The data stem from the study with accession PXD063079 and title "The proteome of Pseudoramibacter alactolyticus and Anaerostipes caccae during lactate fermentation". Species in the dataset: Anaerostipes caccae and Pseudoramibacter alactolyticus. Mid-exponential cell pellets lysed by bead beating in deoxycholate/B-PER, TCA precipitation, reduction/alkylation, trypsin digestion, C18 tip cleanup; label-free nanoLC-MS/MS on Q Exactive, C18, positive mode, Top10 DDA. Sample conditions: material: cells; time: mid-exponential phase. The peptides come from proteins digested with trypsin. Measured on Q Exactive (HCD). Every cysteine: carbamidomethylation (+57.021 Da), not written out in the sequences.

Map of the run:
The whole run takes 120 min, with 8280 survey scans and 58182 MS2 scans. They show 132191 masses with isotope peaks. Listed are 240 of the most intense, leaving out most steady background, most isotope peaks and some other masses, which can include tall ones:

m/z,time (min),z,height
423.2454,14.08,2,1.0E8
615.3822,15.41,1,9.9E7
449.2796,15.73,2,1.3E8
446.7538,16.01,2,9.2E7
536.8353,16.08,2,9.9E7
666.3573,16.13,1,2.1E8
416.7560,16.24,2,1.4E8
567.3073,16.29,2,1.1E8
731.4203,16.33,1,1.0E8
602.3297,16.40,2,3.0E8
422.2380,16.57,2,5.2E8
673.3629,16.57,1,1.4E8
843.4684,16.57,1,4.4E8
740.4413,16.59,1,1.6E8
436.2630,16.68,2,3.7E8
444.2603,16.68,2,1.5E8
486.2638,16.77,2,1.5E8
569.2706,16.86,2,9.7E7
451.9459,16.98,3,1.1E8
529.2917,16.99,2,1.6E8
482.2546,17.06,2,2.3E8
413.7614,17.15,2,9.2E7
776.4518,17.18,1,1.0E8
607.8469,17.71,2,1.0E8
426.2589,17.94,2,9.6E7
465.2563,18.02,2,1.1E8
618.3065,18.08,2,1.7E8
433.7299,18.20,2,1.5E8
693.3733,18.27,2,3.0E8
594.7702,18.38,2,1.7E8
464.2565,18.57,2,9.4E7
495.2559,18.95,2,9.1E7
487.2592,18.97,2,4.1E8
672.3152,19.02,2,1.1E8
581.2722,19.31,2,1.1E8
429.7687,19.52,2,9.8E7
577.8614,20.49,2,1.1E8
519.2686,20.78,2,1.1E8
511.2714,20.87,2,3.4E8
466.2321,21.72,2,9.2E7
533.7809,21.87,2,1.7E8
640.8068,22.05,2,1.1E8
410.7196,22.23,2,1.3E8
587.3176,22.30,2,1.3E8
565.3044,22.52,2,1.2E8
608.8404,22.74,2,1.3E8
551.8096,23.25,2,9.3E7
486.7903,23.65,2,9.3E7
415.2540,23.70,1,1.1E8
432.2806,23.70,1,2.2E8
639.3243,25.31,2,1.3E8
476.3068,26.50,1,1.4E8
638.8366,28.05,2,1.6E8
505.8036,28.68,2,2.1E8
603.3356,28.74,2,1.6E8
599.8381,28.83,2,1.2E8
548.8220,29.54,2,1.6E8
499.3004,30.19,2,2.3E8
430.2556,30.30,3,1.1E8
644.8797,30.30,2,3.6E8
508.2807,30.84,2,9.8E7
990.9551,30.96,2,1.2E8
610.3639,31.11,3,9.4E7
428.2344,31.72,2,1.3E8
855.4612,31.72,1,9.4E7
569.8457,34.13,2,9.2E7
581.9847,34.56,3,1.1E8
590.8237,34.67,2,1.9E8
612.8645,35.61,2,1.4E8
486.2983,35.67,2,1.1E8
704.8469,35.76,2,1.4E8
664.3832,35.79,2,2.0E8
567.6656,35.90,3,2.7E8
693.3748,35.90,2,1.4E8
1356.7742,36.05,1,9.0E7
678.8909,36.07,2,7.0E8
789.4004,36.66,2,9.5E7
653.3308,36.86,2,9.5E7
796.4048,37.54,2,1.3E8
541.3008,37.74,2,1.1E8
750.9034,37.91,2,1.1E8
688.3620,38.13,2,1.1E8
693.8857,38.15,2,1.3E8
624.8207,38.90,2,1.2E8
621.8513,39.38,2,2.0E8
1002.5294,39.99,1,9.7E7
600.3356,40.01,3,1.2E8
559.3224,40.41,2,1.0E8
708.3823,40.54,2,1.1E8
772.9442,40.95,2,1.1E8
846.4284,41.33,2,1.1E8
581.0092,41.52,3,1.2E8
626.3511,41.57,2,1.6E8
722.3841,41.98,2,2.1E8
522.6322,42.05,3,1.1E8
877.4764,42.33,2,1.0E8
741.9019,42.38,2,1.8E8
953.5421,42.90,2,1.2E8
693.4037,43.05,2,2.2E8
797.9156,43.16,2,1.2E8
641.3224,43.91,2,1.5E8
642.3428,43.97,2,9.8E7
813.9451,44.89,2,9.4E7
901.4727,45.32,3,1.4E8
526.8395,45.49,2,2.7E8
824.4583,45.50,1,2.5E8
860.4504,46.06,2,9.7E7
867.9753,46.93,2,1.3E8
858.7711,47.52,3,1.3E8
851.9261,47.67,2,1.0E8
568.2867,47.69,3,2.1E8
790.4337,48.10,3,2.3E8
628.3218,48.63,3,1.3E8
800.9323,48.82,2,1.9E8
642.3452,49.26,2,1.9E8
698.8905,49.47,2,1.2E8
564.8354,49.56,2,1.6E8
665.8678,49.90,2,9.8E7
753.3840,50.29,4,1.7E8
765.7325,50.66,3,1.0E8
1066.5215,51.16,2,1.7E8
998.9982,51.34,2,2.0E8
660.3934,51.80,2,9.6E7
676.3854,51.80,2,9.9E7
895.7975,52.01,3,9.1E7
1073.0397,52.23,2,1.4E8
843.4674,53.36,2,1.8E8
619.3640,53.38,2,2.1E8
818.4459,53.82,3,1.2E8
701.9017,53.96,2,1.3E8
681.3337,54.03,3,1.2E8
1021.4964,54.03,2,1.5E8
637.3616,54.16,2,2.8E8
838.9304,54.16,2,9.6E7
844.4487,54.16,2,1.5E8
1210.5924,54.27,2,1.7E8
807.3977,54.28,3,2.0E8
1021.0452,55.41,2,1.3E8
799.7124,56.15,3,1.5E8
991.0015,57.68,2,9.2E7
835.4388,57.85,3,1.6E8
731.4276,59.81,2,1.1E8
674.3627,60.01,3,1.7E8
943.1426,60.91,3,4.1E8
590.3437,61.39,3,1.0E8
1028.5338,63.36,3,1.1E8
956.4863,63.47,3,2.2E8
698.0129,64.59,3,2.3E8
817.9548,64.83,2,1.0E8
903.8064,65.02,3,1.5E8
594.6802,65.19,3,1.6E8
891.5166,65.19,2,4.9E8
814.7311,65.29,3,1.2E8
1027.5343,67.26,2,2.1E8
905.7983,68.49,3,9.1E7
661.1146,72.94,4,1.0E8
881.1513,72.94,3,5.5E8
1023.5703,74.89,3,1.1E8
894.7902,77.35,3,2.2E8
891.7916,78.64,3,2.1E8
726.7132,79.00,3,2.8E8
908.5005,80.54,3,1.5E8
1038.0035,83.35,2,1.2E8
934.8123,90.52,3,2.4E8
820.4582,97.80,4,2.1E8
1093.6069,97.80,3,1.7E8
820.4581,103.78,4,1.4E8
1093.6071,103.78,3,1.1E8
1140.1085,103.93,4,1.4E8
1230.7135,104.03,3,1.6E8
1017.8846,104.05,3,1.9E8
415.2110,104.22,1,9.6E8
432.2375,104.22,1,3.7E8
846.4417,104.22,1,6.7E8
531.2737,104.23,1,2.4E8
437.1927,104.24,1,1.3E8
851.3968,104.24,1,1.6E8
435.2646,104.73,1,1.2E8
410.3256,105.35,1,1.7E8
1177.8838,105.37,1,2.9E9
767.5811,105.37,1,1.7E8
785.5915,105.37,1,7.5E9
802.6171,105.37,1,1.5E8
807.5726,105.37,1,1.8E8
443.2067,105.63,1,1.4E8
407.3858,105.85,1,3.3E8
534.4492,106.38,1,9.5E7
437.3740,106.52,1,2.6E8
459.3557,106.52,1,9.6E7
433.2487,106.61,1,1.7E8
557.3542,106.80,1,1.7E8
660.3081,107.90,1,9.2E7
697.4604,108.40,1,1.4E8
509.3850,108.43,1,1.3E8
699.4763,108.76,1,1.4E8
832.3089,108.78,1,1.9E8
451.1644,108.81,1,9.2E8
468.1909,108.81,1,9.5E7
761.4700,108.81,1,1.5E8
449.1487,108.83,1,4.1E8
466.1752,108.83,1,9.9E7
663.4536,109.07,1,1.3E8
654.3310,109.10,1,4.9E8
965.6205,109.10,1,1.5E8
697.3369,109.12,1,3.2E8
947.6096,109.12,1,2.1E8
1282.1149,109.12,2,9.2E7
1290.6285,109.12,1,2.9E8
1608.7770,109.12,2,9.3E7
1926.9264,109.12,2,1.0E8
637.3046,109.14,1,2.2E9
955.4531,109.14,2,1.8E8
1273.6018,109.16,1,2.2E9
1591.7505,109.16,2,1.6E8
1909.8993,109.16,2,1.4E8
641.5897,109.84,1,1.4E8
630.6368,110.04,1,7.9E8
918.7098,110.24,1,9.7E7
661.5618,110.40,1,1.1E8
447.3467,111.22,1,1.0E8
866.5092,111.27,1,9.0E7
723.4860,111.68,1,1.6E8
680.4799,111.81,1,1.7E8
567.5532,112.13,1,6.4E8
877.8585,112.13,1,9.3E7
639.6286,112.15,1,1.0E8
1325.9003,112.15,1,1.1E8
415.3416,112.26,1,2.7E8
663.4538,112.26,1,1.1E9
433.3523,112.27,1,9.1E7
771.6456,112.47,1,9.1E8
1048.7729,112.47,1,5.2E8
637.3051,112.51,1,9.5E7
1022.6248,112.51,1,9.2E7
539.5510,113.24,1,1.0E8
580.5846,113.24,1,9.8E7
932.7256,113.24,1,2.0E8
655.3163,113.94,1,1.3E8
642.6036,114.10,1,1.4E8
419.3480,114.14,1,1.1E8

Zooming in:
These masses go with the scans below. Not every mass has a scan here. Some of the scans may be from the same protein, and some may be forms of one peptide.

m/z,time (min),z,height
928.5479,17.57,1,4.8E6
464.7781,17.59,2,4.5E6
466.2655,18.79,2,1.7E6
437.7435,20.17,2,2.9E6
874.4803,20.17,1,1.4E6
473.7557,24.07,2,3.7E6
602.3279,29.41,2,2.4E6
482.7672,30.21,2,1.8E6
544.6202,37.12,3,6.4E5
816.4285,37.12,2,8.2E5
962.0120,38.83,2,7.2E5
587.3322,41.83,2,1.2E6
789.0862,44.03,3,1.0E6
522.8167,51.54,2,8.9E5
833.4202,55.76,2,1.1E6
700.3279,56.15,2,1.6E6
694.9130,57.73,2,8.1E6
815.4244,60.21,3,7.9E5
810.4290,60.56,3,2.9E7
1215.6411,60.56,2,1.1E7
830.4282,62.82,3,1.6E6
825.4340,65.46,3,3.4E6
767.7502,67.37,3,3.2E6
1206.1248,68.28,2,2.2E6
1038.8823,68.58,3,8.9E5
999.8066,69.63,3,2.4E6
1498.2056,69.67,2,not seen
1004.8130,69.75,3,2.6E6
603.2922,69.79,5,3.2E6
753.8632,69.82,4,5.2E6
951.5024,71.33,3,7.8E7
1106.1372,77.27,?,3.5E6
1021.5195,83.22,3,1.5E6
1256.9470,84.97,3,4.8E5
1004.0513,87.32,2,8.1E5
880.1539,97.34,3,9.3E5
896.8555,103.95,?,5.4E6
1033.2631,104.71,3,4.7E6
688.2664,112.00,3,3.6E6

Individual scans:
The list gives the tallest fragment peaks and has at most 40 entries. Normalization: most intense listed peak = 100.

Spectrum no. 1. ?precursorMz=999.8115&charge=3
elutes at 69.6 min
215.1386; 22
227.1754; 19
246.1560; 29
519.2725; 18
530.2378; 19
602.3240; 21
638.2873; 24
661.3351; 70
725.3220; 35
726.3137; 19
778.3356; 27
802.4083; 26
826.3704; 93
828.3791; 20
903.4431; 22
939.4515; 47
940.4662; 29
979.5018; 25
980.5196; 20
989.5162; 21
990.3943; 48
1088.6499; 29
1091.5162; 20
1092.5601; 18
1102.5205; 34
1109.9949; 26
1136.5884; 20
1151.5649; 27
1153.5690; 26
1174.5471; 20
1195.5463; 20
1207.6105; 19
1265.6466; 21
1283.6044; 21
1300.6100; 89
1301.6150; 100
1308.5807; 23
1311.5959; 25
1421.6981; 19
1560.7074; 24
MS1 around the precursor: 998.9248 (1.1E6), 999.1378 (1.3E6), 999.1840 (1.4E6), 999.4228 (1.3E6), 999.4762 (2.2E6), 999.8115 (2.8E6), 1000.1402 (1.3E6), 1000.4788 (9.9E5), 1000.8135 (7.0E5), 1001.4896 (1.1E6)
Assignment: GYNPVNQIVGYVMSGDPTYITSYNDAR as its M+3 isotope [very likely]
From: Uncharacterized protein (HMP0721_1019, E6MG86)
Ions assigned:
246.1560,y2+
638.2873,y5+
725.3220,y6+
826.3704,y7+
939.4515,y8+
1102.5205,y9+
1283.6044,y11-NH3+
1300.6100,y11+
1301.6150,y11+ iso1

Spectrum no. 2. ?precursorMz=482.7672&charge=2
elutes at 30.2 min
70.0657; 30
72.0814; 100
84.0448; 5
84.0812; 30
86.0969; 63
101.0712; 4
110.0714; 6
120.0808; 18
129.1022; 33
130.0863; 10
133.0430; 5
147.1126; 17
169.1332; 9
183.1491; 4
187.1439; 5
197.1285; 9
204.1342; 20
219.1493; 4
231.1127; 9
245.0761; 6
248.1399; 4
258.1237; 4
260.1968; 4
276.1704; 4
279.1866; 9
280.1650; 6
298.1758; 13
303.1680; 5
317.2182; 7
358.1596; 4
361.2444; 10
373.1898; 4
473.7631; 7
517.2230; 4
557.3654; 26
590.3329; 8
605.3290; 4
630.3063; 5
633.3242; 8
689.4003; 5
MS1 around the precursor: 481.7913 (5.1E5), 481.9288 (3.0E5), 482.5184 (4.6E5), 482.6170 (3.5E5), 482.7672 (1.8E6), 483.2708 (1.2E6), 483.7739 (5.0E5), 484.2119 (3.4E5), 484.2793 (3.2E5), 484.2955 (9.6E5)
Assignment: QFVCLIGK [very likely]
From: Quaternary amine transport ATP-binding protein (opuBA, E6MIB7)
Ions assigned:
72.0814,immonium V
84.0448,immonium Q-NH3
84.0812,immonium K-NH3
86.0969,immonium L/I
101.0712,a1+
120.0808,immonium F
129.1022,y1-H2O+
130.0863,y1-NH3+
133.0430,immonium C(cam)
147.1126,y1+
204.1342,y2+
248.1399,a2+
258.1237,b2-H2O+
317.2182,y3+
373.1898,int VCL
473.7631,prec-H2O++
517.2230,b4-H2O+
590.3329,y5+
630.3063,b5-H2O+
689.4003,y6+

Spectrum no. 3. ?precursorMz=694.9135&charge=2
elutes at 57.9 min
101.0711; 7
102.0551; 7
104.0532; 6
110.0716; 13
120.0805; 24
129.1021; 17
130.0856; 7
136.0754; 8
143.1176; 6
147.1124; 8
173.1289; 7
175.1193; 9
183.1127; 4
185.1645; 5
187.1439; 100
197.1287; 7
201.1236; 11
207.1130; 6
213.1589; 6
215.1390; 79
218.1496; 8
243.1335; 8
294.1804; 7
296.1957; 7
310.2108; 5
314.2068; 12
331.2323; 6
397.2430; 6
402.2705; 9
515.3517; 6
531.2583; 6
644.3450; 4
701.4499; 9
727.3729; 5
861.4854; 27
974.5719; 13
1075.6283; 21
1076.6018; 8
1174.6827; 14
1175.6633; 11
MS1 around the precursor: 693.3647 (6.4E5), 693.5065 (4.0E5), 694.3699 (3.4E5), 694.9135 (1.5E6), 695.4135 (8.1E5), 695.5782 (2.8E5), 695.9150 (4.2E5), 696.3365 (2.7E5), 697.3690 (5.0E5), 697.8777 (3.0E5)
Assignment: TIVTICSVLALAK [near certain]
From: L-lactate permease (HMP0721_1532, E6MHP7)
Ions assigned:
129.1021,y1-H2O+
130.0856,y1-NH3+
147.1124,y1+
185.1645,int IV-CO
187.1439,a2+
197.1287,b2-H2O+
201.1236,y2-NH3+
213.1589,int IV
215.1390,b2+
218.1496,y2+
296.1957,b3-H2O+
314.2068,b3+
331.2323,y3+
397.2430,b4-H2O+
402.2705,y4+
515.3517,y5+
701.4499,y7+
861.4854,y8+
974.5719,y9+
1174.6827,y11+

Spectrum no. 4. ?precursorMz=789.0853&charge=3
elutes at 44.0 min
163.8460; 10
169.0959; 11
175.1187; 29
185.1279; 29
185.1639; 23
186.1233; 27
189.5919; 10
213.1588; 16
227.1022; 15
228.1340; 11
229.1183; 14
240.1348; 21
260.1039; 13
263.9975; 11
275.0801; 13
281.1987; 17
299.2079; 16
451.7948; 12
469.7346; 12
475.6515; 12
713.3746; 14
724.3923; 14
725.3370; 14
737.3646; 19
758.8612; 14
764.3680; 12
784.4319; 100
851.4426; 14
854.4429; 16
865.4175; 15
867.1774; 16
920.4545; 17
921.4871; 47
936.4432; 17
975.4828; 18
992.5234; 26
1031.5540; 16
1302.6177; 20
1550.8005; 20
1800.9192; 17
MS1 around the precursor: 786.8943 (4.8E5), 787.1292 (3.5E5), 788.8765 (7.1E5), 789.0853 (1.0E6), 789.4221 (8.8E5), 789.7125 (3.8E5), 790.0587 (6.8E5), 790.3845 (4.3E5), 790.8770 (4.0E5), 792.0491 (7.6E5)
Assignment: GKIVQMASPAEFLAHPANDLVR as its M+1 isotope [toss-up] / GKIVQ(deam)MASPAEFLAHPANDLVR [long shot]
From: Quaternary amine transport ATP-binding protein (opuBA, E6MIB7)
Ions assigned (first sequence):
169.0959,b2-NH3+
175.1187,y1+
185.1279,int LA
185.1639,int IV-CO
186.1233,b2+
213.1588,int IV
228.1340,int VQ
229.1183,int DL
260.1039,int QM
281.1987,b3-H2O+
299.2079,b3+
713.3746,b14-H2O++
784.4319,y7+
854.4429,y16++
921.4871,y8+
992.5234,y9+

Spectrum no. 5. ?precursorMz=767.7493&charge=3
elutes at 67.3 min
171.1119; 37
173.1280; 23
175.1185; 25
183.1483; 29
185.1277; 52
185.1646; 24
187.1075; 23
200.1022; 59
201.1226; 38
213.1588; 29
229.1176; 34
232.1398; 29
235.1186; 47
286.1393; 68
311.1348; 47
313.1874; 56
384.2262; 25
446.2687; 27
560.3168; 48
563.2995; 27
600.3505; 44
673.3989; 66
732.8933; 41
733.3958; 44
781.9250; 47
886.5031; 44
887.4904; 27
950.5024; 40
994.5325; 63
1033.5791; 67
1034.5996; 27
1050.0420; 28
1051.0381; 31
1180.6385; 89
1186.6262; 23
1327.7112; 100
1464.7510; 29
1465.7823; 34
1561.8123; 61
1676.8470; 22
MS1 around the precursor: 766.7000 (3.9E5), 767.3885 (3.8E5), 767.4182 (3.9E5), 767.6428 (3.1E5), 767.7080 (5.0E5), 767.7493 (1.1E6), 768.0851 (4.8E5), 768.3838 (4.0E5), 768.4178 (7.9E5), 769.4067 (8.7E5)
Assignment: ALQAQINPHFFFNVLNTIGR as its M+1 isotope [near certain]
From: ATPase/histidine kinase/DNA gyrase B/HSP90 domain protein (HMP0721_1950, E6MIW5)
Ions assigned:
171.1119,int IG
175.1185,y1+
185.1277,b2+
185.1646,int VL-CO
200.1022,int QA
213.1588,int VL
232.1398,y2+
235.1186,int PH
313.1874,b3+
384.2262,b4+
446.2687,y4+
560.3168,y5+
673.3989,y6+
732.8933,y12++
733.3958,y12++ iso1
886.5031,y8+
950.5024,y16-NH3++
994.5325,y17++
1033.5791,y9+
1050.0420,y18-NH3++
1180.6385,y10+
1327.7112,y11+
1464.7510,y12+
1561.8123,y13+

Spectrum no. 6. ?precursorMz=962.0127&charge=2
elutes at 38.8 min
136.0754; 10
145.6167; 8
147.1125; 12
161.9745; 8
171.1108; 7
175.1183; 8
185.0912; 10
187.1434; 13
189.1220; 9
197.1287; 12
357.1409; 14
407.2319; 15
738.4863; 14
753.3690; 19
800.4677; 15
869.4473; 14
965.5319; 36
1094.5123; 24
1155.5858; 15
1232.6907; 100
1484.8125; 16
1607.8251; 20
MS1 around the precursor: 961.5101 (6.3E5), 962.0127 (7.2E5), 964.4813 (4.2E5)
Assignment: LTTGDTTPAVVLSTASPYK as its M+1 isotope [very likely]
From: Threonine synthase (thrC, E6MEE9)
Ions assigned:
136.0754,immonium Y
147.1125,y1+
185.0912,int SP
187.1434,a2+
197.1287,b2-H2O+
407.2319,y3+
753.3690,y7+
965.5319,y9+
1232.6907,y12+

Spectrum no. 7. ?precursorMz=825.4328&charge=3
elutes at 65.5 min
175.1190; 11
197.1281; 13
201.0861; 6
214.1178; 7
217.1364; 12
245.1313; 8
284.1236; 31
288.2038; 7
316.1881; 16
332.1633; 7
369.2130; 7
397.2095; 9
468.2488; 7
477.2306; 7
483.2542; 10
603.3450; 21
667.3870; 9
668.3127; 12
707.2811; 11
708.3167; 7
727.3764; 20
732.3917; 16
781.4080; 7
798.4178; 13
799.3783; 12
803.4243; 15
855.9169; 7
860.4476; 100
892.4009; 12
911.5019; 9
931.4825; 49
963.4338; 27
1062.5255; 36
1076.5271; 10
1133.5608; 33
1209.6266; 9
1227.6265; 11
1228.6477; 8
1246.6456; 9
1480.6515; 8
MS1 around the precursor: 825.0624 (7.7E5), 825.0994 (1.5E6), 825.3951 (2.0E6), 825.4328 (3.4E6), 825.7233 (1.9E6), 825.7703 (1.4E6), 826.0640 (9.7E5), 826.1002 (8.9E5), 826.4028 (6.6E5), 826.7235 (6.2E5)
Assignment: MISPQGIAIGTSAIAMAGAESEVLR as its M+1 isotope [near certain]
From: L-lactate permease (HMP0721_1532, E6MHP7)
Ions assigned:
175.1190,y1+
201.0861,int AE
217.1364,a2+
245.1313,b2+
288.2038,y2+
332.1633,b3+
603.3450,y5+
727.3764,b7+
732.3917,y6+
798.4178,b8+
803.4243,y7+
860.4476,y8+
911.5019,b9+
931.4825,y9+
1062.5255,y10+
1133.5608,y11+
1209.6266,b13-H2O+
1246.6456,y12+

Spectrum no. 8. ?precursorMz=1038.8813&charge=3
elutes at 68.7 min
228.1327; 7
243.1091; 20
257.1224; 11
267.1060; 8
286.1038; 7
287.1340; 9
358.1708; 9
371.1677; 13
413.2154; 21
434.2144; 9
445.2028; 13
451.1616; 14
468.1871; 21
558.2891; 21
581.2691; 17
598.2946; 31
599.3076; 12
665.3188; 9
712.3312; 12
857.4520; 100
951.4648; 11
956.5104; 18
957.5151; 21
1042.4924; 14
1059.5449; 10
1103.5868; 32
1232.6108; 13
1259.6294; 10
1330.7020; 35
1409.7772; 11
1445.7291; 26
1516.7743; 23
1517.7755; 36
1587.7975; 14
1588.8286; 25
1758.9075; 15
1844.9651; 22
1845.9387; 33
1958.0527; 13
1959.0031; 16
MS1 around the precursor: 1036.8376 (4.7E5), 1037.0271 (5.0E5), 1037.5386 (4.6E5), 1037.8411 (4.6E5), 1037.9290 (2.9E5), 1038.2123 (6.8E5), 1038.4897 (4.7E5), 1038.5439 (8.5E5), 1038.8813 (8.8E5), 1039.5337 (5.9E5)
Assignment: GGQQNISASQAIISGLAADGGLFVPSFIHEK as its M+2 isotope [very likely]
From: Threonine synthase (thrC, E6MEE9)
Ions assigned:
228.1327,int NI
243.1091,b3+
257.1224,int QQ
287.1340,int ASQ
358.1708,int ASQA
371.1677,b4+
413.2154,y3+
468.1871,b5-NH3+
581.2691,b6-NH3+
598.2946,b6+
857.4520,y7+
956.5104,y8+
957.5151,y8+ iso1
1042.4924,b11+
1103.5868,y9+
1330.7020,y12+
1445.7291,y13+
1516.7743,y14+
1517.7755,y14+ iso1
1587.7975,y15+
1844.9651,y18+
1958.0527,y19+

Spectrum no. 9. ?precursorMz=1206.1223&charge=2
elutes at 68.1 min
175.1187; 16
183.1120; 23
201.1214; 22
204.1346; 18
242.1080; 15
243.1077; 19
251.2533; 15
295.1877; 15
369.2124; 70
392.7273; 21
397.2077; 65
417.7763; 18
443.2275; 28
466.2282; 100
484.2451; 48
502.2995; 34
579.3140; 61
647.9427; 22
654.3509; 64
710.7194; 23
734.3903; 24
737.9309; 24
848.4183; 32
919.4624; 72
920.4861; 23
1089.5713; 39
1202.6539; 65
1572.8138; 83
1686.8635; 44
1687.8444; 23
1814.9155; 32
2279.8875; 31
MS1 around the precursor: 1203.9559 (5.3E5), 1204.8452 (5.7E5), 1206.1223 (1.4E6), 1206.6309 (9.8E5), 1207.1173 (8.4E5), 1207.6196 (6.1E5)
Assignment: (pyro)-QTAISIGANPSWLAVANTMGAGIGK [near certain]
From: L-lactate permease (HMP0721_1532, E6MHP7)
Ions assigned:
183.1120,int IS-H2O
201.1214,int IS
204.1346,y2+
243.1077,int GAN
369.2124,a4+
397.2077,b4+
466.2282,b5-H2O+
484.2451,b5+
502.2995,y6+
579.3140,b6-H2O+
654.3509,b7+
734.3903,y8+
848.4183,y9+
919.4624,y10+
1089.5713,y12+
1202.6539,y13+
1572.8138,y16+
1686.8635,y17+
1814.9155,y19+

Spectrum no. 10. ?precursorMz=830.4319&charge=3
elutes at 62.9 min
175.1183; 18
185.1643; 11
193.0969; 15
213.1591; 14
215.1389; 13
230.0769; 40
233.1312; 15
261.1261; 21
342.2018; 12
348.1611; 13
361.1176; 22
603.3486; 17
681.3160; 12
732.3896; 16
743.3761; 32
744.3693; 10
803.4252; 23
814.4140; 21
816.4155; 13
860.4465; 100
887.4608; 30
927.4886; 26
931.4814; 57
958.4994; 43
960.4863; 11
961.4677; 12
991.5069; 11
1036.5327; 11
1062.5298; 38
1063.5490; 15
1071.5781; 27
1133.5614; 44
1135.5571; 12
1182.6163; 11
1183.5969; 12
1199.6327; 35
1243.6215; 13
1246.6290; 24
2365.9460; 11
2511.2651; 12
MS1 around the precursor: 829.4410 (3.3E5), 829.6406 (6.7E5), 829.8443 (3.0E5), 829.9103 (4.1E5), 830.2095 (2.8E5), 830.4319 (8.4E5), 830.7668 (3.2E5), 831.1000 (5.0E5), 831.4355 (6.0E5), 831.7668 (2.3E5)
Assignment: M(ox)ISPQGIAIGTSAIAMAGAESEVLR [near certain]
From: L-lactate permease (HMP0721_1532, E6MHP7)
Ions assigned:
175.1183,y1+
185.1643,int VL-CO
213.1591,int VL
233.1312,a2+
261.1261,b2+
342.2018,int EVL
348.1611,b3+
603.3486,y5+
732.3896,y6+
743.3761,b7+
744.3693,y15-H2O++
803.4252,y7+
814.4140,b8+
860.4465,y8+
927.4886,b9+
931.4814,y9+
1062.5298,y10+
1071.5781,y22++
1133.5614,y11+
1243.6215,b13+
1246.6290,y12+
Apparently also in the isolation window: DNMVQIAADAAEAAIR/2 at m/z 829.91, with b2+ 230.0769, b3+ 361.1176, y8+ 816.4155, y9+ 887.4608, y10+ 958.4994, y12+ 1199.6327

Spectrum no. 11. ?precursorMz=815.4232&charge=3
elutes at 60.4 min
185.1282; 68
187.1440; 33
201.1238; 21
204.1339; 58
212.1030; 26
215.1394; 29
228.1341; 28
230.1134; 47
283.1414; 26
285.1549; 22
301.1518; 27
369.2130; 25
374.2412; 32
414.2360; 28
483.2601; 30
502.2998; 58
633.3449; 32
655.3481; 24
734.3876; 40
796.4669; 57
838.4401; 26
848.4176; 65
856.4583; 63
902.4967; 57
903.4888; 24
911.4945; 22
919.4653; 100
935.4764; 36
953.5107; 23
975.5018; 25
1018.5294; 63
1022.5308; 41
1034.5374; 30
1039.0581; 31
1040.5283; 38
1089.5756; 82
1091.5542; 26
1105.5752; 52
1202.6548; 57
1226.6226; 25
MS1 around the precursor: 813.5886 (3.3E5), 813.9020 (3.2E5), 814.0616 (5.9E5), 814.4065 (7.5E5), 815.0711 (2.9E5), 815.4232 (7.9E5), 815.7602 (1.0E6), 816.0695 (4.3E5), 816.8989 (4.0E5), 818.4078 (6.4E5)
Compared with scan 9, this peptide measures about 33.02 Da heavier. Recurring here: scan 9's y2+, y6+, y8+, y9+, y10+, y12+ and y13+.
Assignment: QTAISIGANPSW(ox)LAVANTMGAGIGK [very likely]
From: L-lactate permease (HMP0721_1532, E6MHP7)
Ions assigned:
185.1282,int AI
201.1238,int IS
204.1339,y2+
212.1030,b2-H2O+
228.1341,int GIG
230.1134,b2+
283.1414,b3-H2O+
285.1549,int VAN
301.1518,b3+
374.2412,y4+
414.2360,b4+
483.2601,b5-H2O+
502.2998,y6+
633.3449,y7+
734.3876,y8+
838.4401,b9-H2O+
848.4176,y9+
856.4583,b9+
919.4653,y10+
935.4764,b10-H2O+
953.5107,b10+
1018.5294,y11+
1022.5308,b11-H2O+
1040.5283,b11+
1089.5756,y12+
1202.6548,y13+

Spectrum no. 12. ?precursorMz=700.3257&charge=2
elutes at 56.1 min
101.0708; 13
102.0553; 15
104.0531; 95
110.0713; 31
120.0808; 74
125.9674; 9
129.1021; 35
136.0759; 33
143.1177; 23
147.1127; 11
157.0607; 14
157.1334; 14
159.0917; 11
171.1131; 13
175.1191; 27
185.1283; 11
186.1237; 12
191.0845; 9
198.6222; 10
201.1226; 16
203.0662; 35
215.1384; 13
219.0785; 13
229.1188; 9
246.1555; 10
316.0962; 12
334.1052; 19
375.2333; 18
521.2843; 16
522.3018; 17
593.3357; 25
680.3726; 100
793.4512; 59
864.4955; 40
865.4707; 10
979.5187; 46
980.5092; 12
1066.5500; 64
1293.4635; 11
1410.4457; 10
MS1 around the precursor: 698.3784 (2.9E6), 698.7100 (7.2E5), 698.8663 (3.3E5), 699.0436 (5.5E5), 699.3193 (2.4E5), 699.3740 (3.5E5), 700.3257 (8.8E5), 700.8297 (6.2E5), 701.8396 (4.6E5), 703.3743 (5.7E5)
Assignment: SDMSDALSAFLSR [very likely]
From: Threonine synthase (thrC, E6MEE9)
Ions assigned:
104.0531,immonium M
120.0808,immonium F
157.1334,int AL-CO
175.1191,y1+
185.1283,int AL
191.0845,int MS-CO
201.1226,int LS
203.0662,b2+
219.0785,int MS
316.0962,b3-H2O+
334.1052,b3+
375.2333,y3+
522.3018,y4+
593.3357,y5+
680.3726,y6+
793.4512,y7+
864.4955,y8+
979.5187,y9+
1066.5500,y10+

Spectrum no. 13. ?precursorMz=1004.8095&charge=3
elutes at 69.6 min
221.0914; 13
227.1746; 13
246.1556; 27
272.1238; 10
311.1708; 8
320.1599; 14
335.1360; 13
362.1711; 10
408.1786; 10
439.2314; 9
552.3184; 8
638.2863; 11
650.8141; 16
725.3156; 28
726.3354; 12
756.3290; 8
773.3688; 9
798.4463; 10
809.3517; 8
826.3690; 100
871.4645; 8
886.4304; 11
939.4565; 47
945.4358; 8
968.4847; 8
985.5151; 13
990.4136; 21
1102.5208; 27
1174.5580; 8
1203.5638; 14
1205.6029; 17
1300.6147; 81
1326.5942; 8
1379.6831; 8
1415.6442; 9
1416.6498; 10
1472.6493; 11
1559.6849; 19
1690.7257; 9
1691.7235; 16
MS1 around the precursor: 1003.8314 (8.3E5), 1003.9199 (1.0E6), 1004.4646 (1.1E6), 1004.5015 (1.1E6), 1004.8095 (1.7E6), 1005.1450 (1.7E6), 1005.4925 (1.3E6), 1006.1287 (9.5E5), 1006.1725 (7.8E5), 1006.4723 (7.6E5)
Assignment: GYNPVNQIVGYVM(ox)SGDPTYITSYNDAR as its M+2 isotope [near certain]
From: Uncharacterized protein (HMP0721_1019, E6MG86)
Ions assigned:
221.0914,b2+
246.1556,y2+
311.1708,int NPV
320.1599,int VGY
335.1360,b3+
362.1711,int PTY
439.2314,int PVNQ
638.2863,y5+
650.8141,y11++
725.3156,y6+
756.3290,b7-NH3+
773.3688,b7+
809.3517,y7-NH3+
826.3690,y7+
886.4304,b8+
939.4565,y8+
968.4847,b9-NH3+
985.5151,b9+
1102.5208,y9+
1174.5580,y21-H2O++
1203.5638,y10+
1205.6029,b11+
1300.6147,y11+
1415.6442,y12+
1416.6498,y12+ iso1
1472.6493,y13+
1559.6849,y14+

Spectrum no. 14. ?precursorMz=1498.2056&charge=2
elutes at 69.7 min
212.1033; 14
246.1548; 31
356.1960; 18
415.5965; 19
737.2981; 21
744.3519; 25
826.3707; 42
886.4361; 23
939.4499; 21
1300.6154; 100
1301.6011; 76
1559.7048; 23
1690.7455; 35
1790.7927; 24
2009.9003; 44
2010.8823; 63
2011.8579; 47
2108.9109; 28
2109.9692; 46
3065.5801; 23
Assignment: GYNPVNQIVGYVMSGDPTYITSYNDAR as its M+1 isotope [very likely]
From: Uncharacterized protein (HMP0721_1019, E6MG86)
Ions assigned:
212.1033,int NP
246.1548,y2+
356.1960,int NQI
826.3707,y7+
886.4361,b8+
939.4499,y8+
1300.6154,y11+
1559.7048,y14+
1690.7455,y15+
2009.9003,y18+

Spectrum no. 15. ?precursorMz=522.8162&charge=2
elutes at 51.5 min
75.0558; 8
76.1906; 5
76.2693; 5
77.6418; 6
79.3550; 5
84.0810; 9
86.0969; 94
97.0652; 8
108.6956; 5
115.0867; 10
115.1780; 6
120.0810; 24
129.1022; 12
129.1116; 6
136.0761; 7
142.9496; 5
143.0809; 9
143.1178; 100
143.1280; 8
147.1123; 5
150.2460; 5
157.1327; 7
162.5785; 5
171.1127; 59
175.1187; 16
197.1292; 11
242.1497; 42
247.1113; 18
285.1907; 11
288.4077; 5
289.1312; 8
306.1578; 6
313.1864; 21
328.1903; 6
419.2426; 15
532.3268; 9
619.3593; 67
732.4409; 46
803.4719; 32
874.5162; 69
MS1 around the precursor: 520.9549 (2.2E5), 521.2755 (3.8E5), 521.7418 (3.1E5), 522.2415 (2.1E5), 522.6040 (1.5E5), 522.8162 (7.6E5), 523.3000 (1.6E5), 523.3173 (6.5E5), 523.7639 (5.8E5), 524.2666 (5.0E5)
Assignment: GIAALSLLMR [near certain]
From: Farnesyl diphosphate synthase (HMP0721_0543, E6MEW0)
Ions assigned:
86.0969,immonium L/I
115.0867,int AA-CO
129.1116,immonium R
143.0809,int AA
143.1178,a2+
171.1127,b2+
175.1187,y1+
242.1497,b3+
285.1907,a4+
289.1312,y2-NH3+
306.1578,y2+
313.1864,b4+
419.2426,y3+
532.3268,y4+
619.3593,y5+
732.4409,y6+
803.4719,y7+
874.5162,y8+

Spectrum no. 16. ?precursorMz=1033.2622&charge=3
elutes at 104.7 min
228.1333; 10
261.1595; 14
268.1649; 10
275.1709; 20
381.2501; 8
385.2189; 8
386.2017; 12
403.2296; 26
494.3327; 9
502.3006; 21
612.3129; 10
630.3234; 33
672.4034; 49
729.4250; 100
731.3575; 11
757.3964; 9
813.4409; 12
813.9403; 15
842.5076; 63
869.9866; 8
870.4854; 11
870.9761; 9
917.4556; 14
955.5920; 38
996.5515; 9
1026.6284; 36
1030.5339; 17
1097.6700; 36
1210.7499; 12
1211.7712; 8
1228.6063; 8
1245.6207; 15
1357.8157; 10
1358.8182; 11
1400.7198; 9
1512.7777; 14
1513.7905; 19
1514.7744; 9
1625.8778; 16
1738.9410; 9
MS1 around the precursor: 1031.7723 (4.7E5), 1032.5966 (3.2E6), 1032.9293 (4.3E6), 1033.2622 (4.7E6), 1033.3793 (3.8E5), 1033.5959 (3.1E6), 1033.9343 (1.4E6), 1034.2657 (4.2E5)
Assignment: GASPLGFTWINTPGIIIFIAAIIGGLVQGAK as its M+2 isotope [near certain]
From: L-lactate permease (HMP0721_1532, E6MHP7)
Ions assigned:
228.1333,int IN
261.1595,int IF
268.1649,int PLG
275.1709,y3+
381.2501,int PGII
385.2189,y4-H2O+
386.2017,y4-NH3+
403.2296,y4+
494.3327,int PGIII
502.3006,y5+
612.3129,b7-H2O+
630.3234,b7+
672.4034,y7+
729.4250,y8+
842.5076,y9+
917.4556,b9+
955.5920,y10+
1026.6284,y11+
1030.5339,b10+
1097.6700,y12+
1210.7499,y13+
1228.6063,b12-NH3+
1245.6207,b12+
1357.8157,y14+
1358.8182,y14+ iso1
1512.7777,b15+
1513.7905,b15+ iso1
1625.8778,b16+
1738.9410,b17+

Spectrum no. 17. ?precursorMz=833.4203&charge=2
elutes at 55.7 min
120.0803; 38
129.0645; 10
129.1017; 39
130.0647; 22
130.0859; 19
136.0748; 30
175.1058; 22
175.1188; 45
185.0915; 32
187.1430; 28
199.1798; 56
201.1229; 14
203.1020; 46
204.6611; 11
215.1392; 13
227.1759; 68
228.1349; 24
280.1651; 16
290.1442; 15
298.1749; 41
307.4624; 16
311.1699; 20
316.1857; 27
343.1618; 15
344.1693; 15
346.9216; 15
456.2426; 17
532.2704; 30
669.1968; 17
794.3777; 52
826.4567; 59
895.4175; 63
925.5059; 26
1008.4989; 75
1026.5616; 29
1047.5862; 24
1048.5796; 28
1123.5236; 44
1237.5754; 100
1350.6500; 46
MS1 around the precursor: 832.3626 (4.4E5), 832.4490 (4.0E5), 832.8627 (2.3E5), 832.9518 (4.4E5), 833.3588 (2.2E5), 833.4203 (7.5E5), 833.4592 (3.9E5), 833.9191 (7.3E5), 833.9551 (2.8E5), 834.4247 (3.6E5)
Assignment: TTILNDLTFDIEDR [near certain]
From: Quaternary amine transport ATP-binding protein (opuBA, E6MIB7)
Ions assigned:
120.0803,immonium F
175.1058,a2+
175.1188,y1+
185.0915,b2-H2O+
187.1430,int TI-CO
199.1798,int IL-CO
203.1020,b2+
215.1392,int TI
227.1759,int IL
228.1349,int LN
290.1442,y2+
298.1749,b3-H2O+
316.1857,b3+
343.1618,int LND
456.2426,int ILND
532.2704,y4+
895.4175,y7+
1008.4989,y8+
1123.5236,y9+
1237.5754,y10+
1350.6500,y11+

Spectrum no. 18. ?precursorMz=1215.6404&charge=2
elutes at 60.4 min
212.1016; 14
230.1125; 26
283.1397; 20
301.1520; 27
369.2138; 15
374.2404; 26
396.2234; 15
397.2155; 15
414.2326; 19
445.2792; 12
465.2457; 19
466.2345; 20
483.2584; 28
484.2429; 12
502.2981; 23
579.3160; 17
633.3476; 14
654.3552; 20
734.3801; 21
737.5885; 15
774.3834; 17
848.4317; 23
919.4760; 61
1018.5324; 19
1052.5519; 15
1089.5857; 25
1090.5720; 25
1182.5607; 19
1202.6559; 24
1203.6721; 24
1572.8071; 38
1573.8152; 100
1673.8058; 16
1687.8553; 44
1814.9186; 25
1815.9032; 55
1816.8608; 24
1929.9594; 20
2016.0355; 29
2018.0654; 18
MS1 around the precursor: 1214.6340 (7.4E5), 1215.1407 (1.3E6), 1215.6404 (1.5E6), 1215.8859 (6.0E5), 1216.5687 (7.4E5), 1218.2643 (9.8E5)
Assignment: QTAISIGANPSWLAVANTMGAGIGK as its M+2 isotope [toss-up] / QTAISIGAN(deam)PSWLAVANTMGAGIGK as its M+1 isotope [toss-up]
From: L-lactate permease (HMP0721_1532, E6MHP7)
Ions assigned (first sequence):
212.1016,b2-H2O+
230.1125,b2+
283.1397,b3-H2O+
301.1520,b3+
374.2404,y4+
396.2234,b4-H2O+
397.2155,b4-NH3+
414.2326,b4+
445.2792,y5+
483.2584,b5-H2O+
484.2429,b5-NH3+
502.2981,y6+
633.3476,y7+
654.3552,b7-NH3+
734.3801,y8+
848.4317,y9+
919.4760,y10+
1018.5324,y11+
1089.5857,y12+
1202.6559,y13+
1572.8071,y16+
1573.8152,y16+ iso1
1814.9186,y19+

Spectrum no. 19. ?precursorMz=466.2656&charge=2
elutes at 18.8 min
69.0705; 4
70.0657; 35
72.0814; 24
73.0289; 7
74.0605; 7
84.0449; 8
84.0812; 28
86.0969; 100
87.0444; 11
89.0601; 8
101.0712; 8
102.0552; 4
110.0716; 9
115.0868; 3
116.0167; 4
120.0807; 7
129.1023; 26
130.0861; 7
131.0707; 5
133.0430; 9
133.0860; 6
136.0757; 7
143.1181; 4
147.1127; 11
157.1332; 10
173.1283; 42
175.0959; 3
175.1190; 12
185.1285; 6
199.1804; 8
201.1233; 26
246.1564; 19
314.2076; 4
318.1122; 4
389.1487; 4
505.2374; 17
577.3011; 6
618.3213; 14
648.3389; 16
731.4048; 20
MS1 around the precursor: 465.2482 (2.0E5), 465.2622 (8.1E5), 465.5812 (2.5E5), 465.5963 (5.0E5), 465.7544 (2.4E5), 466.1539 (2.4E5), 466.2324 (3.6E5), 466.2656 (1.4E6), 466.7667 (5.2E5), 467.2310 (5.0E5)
Assignment: TVLIGSDAR [likely]
From: Quaternary amine transport ATP-binding protein (opuBA, E6MIB7), if the peptide is right
Ions assigned:
72.0814,immonium V
74.0605,a1+
86.0969,immonium L/I
173.1283,a2+
175.1190,y1+
201.1233,b2+
246.1564,y2+
314.2076,b3+
505.2374,y5+
618.3213,y6+
731.4048,y7+

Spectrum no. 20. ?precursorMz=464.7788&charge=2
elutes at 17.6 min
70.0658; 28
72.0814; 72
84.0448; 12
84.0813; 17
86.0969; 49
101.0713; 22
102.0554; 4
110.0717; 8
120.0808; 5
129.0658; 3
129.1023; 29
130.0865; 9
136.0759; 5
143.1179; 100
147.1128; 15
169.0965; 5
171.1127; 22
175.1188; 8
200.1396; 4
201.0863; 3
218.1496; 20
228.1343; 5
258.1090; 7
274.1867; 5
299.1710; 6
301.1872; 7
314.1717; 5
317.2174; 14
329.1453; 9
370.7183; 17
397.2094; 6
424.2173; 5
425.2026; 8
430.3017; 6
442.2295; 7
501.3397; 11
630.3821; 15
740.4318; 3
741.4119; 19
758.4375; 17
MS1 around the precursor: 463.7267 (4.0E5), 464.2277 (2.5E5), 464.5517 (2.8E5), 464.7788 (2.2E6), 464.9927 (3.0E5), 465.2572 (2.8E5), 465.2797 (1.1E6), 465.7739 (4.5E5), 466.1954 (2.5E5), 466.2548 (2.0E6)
Assignment: AVQEALVAK [near certain]
From: Uncharacterized protein (HMP0721_1019, E6MG86)
Ions assigned:
72.0814,immonium V
84.0448,immonium E-H2O
84.0813,immonium K-NH3
86.0969,immonium L/I
101.0713,immonium Q
102.0554,immonium E
129.1023,y1-H2O+
130.0865,y1-NH3+
143.1179,a2+
147.1128,y1+
171.1127,b2+
200.1396,y2-H2O+
201.0863,int EA
218.1496,y2+
228.1343,int VQ
258.1090,int QE
299.1710,b3+
314.1717,int EAL
317.2174,y3+
329.1453,int QEA
370.7183,y7-H2O++
430.3017,y4+
442.2295,int QEAL
501.3397,y5+
630.3821,y6+
740.4318,y7-H2O+
741.4119,y7-NH3+
758.4375,y7+

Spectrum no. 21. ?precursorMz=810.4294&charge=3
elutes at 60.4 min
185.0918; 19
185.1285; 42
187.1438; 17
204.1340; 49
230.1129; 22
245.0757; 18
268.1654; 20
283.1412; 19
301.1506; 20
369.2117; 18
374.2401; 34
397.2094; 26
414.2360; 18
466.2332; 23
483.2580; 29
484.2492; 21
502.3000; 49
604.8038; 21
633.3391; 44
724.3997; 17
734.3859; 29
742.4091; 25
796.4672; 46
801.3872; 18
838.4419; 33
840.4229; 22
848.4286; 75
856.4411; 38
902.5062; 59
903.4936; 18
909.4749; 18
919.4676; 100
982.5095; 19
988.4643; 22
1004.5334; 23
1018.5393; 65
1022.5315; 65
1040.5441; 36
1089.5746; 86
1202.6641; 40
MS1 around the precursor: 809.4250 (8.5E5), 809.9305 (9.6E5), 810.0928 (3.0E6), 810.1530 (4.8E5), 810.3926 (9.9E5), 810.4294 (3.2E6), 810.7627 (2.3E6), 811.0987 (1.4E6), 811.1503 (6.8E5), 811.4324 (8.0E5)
Assignment: QTAISIGANPSWLAVANTMGAGIGK as its M+1 isotope [near certain]
From: L-lactate permease (HMP0721_1532, E6MHP7)
Ions assigned:
185.0918,int PS
185.1285,int AI
204.1340,y2+
230.1129,b2+
283.1412,b3-H2O+
301.1506,b3+
374.2401,y4+
397.2094,b4-NH3+
414.2360,b4+
483.2580,b5-H2O+
502.3000,y6+
633.3391,y7+
724.3997,b8-H2O+
734.3859,y8+
742.4091,b8+
838.4419,b9-H2O+
848.4286,y9+
919.4676,y10+
1018.5393,y11+
1022.5315,b11-H2O+
1040.5441,b11+
1089.5746,y12+
1202.6641,y13+

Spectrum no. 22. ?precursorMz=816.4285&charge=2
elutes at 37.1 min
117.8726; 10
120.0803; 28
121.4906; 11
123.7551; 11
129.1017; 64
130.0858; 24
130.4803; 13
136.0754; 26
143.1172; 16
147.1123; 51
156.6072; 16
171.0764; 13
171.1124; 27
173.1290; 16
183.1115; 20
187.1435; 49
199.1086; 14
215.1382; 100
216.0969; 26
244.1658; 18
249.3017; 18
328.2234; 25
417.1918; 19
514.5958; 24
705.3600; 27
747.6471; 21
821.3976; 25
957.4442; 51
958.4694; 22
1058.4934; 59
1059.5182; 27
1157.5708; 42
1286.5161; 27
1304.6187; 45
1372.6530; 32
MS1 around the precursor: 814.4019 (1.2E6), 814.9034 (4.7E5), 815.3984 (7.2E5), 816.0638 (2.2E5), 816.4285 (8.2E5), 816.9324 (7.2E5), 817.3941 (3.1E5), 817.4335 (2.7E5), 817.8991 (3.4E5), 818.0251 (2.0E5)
Assignment: TIIFVTHDMNEALK [near certain]
From: Quaternary amine transport ATP-binding protein (opuBA, E6MIB7)
Ions assigned:
120.0803,immonium F
129.1017,y1-H2O+
130.0858,y1-NH3+
147.1123,y1+
187.1435,a2+
215.1382,b2+
328.2234,b3+
705.3600,y6+
957.4442,y8+
1058.4934,y9+
1157.5708,y10+
1304.6187,y11+
1372.6530,b12+

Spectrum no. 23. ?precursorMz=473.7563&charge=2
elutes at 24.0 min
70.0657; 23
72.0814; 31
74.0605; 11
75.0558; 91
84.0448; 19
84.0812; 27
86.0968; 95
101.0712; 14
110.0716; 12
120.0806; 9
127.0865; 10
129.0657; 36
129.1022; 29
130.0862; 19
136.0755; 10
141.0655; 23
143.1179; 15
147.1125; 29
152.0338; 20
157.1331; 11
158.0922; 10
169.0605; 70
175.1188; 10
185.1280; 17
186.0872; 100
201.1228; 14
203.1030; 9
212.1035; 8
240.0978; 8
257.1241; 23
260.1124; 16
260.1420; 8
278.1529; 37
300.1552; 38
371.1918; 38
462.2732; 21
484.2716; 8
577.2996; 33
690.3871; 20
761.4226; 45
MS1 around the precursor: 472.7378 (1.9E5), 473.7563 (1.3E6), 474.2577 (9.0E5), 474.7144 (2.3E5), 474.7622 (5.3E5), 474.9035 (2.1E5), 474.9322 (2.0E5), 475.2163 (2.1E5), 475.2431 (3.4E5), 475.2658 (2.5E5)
Assignment: GQAIDAIMK [near certain]
From: Uncharacterized protein (HMP0721_1019, E6MG86)
Ions assigned:
84.0448,immonium Q-NH3
84.0812,immonium K-NH3
86.0968,immonium L/I
101.0712,immonium Q
129.1022,y1-H2O+
130.0862,y1-NH3+
147.1125,y1+
157.1331,int AI-CO
158.0922,a2+
169.0605,b2-NH3+
185.1280,int AI
186.0872,b2+
240.0978,b3-NH3+
257.1241,b3+
260.1420,y2-H2O+
278.1529,y2+
300.1552,int AID
371.1918,int AIDA
462.2732,y4+
577.2996,y5+
690.3871,y6+
761.4226,y7+

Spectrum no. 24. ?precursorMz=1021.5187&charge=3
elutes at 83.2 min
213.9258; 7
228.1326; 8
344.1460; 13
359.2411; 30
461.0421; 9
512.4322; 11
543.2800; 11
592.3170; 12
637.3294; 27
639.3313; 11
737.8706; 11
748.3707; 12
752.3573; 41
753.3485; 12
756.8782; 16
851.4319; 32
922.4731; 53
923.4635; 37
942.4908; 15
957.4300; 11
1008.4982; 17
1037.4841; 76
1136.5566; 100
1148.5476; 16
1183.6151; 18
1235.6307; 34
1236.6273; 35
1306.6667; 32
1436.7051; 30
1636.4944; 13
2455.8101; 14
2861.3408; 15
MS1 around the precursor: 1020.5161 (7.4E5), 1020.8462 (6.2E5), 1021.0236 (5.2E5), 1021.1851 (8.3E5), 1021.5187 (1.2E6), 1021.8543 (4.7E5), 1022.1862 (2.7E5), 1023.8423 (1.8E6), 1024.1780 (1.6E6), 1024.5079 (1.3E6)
Assignment: unassigned

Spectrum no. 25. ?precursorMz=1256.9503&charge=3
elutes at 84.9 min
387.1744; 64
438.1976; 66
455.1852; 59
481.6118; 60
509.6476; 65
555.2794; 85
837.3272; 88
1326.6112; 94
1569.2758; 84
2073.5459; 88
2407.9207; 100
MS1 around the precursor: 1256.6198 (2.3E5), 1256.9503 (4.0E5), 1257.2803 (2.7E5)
Assignment: AEEYHQEAIAALAGIQRDTIFLEEMADFICRR as its M+2 isotope [toss-up]
From: Farnesyl diphosphate synthase (HMP0721_0543, E6MEW0), if the peptide is right
Ions assigned:
1326.6112,b12+
1569.2758,y27++

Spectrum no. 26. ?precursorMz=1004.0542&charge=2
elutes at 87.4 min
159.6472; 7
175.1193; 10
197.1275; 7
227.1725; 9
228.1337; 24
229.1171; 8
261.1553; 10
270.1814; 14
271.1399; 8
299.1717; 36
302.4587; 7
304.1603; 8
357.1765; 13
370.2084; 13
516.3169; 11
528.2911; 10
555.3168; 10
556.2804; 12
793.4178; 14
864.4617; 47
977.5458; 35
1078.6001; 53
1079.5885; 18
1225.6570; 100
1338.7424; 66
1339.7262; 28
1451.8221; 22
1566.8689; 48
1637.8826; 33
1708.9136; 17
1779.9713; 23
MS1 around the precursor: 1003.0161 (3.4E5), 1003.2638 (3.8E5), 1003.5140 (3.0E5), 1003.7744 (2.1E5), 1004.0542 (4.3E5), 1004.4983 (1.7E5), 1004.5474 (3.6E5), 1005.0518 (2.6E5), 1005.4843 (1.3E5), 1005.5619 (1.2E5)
Assignment: VQAAADLLFTIANYLVER [near certain]
From: ATPase/histidine kinase/DNA gyrase B/HSP90 domain protein (HMP0721_1950, E6MIW5)
Ions assigned:
175.1193,y1+
228.1337,b2+
229.1171,int DL
271.1399,int QAA
299.1717,b3+
304.1603,y2+
370.2084,b4+
516.3169,y4+
556.2804,b6+
793.4178,y6+
864.4617,y7+
977.5458,y8+
1078.6001,y9+
1225.6570,y10+
1338.7424,y11+
1451.8221,y12+
1566.8689,y13+
1637.8826,y14+
1708.9136,y15+
1779.9713,y16+

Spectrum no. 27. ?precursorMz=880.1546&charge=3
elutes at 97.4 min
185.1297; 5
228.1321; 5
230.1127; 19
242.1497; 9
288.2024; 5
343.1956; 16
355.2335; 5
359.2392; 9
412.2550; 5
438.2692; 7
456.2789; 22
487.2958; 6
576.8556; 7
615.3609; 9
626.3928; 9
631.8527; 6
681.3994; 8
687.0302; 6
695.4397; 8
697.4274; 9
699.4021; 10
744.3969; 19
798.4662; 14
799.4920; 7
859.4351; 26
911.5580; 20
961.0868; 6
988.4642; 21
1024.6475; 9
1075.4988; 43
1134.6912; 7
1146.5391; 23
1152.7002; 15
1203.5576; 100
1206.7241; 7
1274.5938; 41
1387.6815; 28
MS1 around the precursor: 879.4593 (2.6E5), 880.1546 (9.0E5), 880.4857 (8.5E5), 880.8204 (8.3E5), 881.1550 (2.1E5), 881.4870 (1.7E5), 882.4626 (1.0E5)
Assignment: TGALLTAAVLIGAVLAGASEDEQQALR [near certain]
From: Farnesyl diphosphate synthase (HMP0721_0543, E6MEW0)
Ions assigned:
185.1297,int AL
228.1321,int GAV
230.1127,b3+
242.1497,int GAL
288.2024,y2+
343.1956,b4+
355.2335,int GALL
359.2392,y3+
438.2692,b5-H2O+
456.2789,b5+
487.2958,y4+
615.3609,y5+
681.3994,b8-H2O+
699.4021,b8+
744.3969,y6+
798.4662,b9+
859.4351,y7+
911.5580,b10+
988.4642,y8+
1024.6475,b11+
1075.4988,y9+
1134.6912,b13-H2O+
1146.5391,y10+
1152.7002,b13+
1203.5576,y11+
1274.5938,y12+
1387.6815,y13+

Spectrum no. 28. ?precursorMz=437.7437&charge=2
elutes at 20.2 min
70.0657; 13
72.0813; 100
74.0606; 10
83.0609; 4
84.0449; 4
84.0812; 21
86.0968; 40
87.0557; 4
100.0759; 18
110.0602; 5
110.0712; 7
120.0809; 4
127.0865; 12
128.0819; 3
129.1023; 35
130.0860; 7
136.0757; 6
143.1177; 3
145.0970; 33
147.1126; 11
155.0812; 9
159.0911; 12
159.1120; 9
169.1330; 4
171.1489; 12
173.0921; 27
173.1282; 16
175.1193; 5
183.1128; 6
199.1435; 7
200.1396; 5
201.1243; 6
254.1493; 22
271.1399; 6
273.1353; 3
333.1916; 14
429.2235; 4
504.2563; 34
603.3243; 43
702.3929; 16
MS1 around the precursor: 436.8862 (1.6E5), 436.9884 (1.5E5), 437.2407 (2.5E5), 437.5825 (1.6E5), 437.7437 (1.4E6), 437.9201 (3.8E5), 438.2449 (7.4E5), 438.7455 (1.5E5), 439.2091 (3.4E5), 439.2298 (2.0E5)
Assignment: ATVVGNWK [near certain]
From: L-lactate permease (HMP0721_1532, E6MHP7)
Ions assigned:
72.0813,immonium V
74.0606,immonium T
84.0812,immonium K-NH3
87.0557,immonium N
129.1023,y1-H2O+
130.0860,y1-NH3+
145.0970,a2+
147.1126,y1+
155.0812,b2-H2O+
159.0911,immonium W
171.1489,int VV-CO
173.0921,b2+
173.1282,int TV-CO
183.1128,int TV-H2O
199.1435,int VV
201.1243,int TV
254.1493,b3-H2O+
271.1399,int VGN
333.1916,y2+
429.2235,y3-H2O+
504.2563,y4+
603.3243,y5+
702.3929,y6+

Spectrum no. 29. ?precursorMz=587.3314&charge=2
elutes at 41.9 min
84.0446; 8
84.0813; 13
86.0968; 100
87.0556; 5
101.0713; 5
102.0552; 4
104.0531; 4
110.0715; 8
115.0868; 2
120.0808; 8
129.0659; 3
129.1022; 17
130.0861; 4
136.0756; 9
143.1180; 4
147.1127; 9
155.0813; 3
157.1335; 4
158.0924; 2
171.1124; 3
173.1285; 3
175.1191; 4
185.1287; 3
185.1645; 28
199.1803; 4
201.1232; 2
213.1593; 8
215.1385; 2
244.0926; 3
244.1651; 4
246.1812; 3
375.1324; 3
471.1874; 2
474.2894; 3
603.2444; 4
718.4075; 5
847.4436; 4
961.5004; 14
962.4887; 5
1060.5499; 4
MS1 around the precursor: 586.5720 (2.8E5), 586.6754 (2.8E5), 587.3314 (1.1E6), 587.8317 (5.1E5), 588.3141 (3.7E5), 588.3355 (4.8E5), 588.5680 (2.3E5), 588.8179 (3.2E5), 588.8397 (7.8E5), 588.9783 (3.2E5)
Assignment: IVNEMLDLVK [near certain]
From: Quaternary amine transport ATP-binding protein (opuBA, E6MIB7)
Ions assigned:
84.0446,immonium E-H2O
84.0813,immonium K-NH3
86.0968,immonium L/I
87.0556,immonium N
102.0552,immonium E
104.0531,immonium M
129.1022,y1-H2O+
130.0861,y1-NH3+
147.1127,y1+
185.1645,a2+
213.1593,b2+
244.0926,int NE
246.1812,y2+
375.1324,int NEM
474.2894,y4+
718.4075,y6+
847.4436,y7+
961.5004,y8+
1060.5499,y9+

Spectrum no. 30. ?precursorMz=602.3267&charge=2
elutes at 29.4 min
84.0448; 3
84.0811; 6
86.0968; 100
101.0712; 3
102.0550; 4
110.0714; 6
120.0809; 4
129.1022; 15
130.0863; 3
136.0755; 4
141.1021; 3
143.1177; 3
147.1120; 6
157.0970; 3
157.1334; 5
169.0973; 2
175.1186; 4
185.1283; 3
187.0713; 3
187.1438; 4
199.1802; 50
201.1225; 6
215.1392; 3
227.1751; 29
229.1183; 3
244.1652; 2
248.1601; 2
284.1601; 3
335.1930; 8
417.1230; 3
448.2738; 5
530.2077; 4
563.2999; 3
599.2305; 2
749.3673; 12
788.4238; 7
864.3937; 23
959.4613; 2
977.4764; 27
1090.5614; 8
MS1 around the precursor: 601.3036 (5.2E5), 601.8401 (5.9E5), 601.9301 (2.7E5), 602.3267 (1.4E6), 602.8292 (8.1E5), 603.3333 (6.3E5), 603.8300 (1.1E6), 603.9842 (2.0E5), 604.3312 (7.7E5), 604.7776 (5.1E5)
Assignment: ILIDGEDISTK [near certain]
From: Quaternary amine transport ATP-binding protein (opuBA, E6MIB7)
Ions assigned:
84.0448,immonium E-H2O
84.0811,immonium K-NH3
86.0968,immonium L/I
102.0550,immonium E
129.1022,y1-H2O+
130.0863,y1-NH3+
147.1120,y1+
187.0713,int GE
199.1802,a2+
201.1225,int IS
227.1751,b2+
229.1183,int ID
248.1601,y2+
335.1930,y3+
417.1230,int DGED
448.2738,y4+
563.2999,y5+
749.3673,y7+
864.3937,y8+
959.4613,y9-H2O+
977.4764,y9+
1090.5614,y10+

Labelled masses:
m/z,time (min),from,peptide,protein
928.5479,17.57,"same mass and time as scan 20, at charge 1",AVQEALVAK,Uncharacterized protein (E6MG86)
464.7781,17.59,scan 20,AVQEALVAK,Uncharacterized protein (E6MG86)
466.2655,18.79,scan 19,TVLIGSDAR (uncertain),"opuBA, if the peptide is right"
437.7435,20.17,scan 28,ATVVGNWK,L-lactate permease (E6MHP7)
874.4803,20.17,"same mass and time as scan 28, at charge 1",ATVVGNWK,L-lactate permease (E6MHP7)
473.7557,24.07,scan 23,GQAIDAIMK,Uncharacterized protein (E6MG86)
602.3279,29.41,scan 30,ILIDGEDISTK,opuBA
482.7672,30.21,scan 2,QFVCLIGK,opuBA
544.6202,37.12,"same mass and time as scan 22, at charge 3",TIIFVTHDMNEALK,opuBA
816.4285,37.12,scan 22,TIIFVTHDMNEALK,opuBA
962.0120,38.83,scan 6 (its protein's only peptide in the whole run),LTTGDTTPAVVLSTASPYK as its M+1 isotope,thrC (rests on one peptide)
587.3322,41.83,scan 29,IVNEMLDLVK,opuBA
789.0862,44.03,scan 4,GKIVQMASPAEFLAHPANDLVR as its M+1 isotope (uncertain),opuBA
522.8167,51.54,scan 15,GIAALSLLMR,Farnesyl diphosphate synthase (E6MEW0)
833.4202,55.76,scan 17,TTILNDLTFDIEDR,opuBA
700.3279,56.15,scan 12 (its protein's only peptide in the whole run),SDMSDALSAFLSR,thrC (rests on one peptide)
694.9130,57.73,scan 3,TIVTICSVLALAK,L-lactate permease (E6MHP7)
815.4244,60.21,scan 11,QTAISIGANPSW(ox)LAVANTMGAGIGK,L-lactate permease (E6MHP7)
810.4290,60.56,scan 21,QTAISIGANPSWLAVANTMGAGIGK as its M+1 isotope,L-lactate permease (E6MHP7)
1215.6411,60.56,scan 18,QTAISIGANPSWLAVANTMGAGIGK as its M+2 isotope (uncertain),L-lactate permease (E6MHP7)
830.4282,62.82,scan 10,M(ox)ISPQGIAIGTSAIAMAGAESEVLR,L-lactate permease (E6MHP7)
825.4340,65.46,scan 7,MISPQGIAIGTSAIAMAGAESEVLR as its M+1 isotope,L-lactate permease (E6MHP7)
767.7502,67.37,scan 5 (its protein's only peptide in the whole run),ALQAQINPHFFFNVLNTIGR as its M+1 isotope,ATPase/histidine kinase/DNA gyrase B/HSP90 domain protein (E6MIW5) (rests on one peptide)
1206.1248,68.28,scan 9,(pyro)-QTAISIGANPSWLAVANTMGAGIGK,L-lactate permease (E6MHP7)
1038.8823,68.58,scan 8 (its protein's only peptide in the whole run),GGQQNISASQAIISGLAADGGLFVPSFIHEK as its M+2 isotope,thrC (rests on one peptide)
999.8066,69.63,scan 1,GYNPVNQIVGYVMSGDPTYITSYNDAR as its M+3 isotope,Uncharacterized protein (E6MG86)
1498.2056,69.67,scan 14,GYNPVNQIVGYVMSGDPTYITSYNDAR as its M+1 isotope,Uncharacterized protein (E6MG86)
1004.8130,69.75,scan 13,GYNPVNQIVGYVM(ox)SGDPTYITSYNDAR as its M+2 isotope,Uncharacterized protein (E6MG86)
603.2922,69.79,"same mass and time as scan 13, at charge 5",GYNPVNQIVGYVM(ox)SGDPTYITSYNDAR as its M+2 isotope,Uncharacterized protein (E6MG86)
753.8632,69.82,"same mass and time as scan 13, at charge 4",GYNPVNQIVGYVM(ox)SGDPTYITSYNDAR as its M+2 isotope,Uncharacterized protein (E6MG86)
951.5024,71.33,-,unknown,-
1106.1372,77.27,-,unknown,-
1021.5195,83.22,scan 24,unknown,-
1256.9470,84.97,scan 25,AEEYHQEAIAALAGIQRDTIFLEEMADFICRR as its M+2 isotope (uncertain),"Farnesyl diphosphate synthase (E6MEW0), if the peptide is right"
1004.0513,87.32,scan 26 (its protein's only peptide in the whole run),VQAAADLLFTIANYLVER,ATPase/histidine kinase/DNA gyrase B/HSP90 domain protein (E6MIW5) (rests on one peptide)
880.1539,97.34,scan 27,TGALLTAAVLIGAVLAGASEDEQQALR,Farnesyl diphosphate synthase (E6MEW0)
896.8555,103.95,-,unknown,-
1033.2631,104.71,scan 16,GASPLGFTWINTPGIIIFIAAIIGGLVQGAK as its M+2 isotope,L-lactate permease (E6MHP7)
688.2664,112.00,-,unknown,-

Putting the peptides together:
- Scans 1, 13, 14, 20 and 23: 3 peptides of Uncharacterized protein (HMP0721_1019, E6MG86). These scans cover residues 34-78 of its 103 residues.
- Scans 2, 4, 17, 22, 29 and 30: 6 peptides of Quaternary amine transport ATP-binding protein (opuBA, E6MIB7). These scans cover residues 14-35, 58-68, 113-122, 186-199 and 210-231 of its 369 residues. Scan 19 may belong here too.
- Scans 3, 7, 9, 10, 11, 16, 18, 21 and 28: 5 peptides of L-lactate permease (HMP0721_1532, E6MHP7). These scans cover residues 327-357, 367-387 and 441-490 of its 517 residues.
- Scans 5 and 26: 2 peptides of ATPase/histidine kinase/DNA gyrase B/HSP90 domain protein (HMP0721_1950, E6MIW5). These scans cover residues 161-178 and 216-235 of its 425 residues.
- Scans 6, 8 and 12: 3 peptides of Threonine synthase (thrC, E6MEE9). These scans cover residues 10-40, 412-430 and 485-497 of its 503 residues.
- Scans 15 and 27: 2 peptides of Farnesyl diphosphate synthase (HMP0721_0543, E6MEW0). These scans cover residues 151-160 and 196-222 of its 309 residues. Scan 25 may belong here too.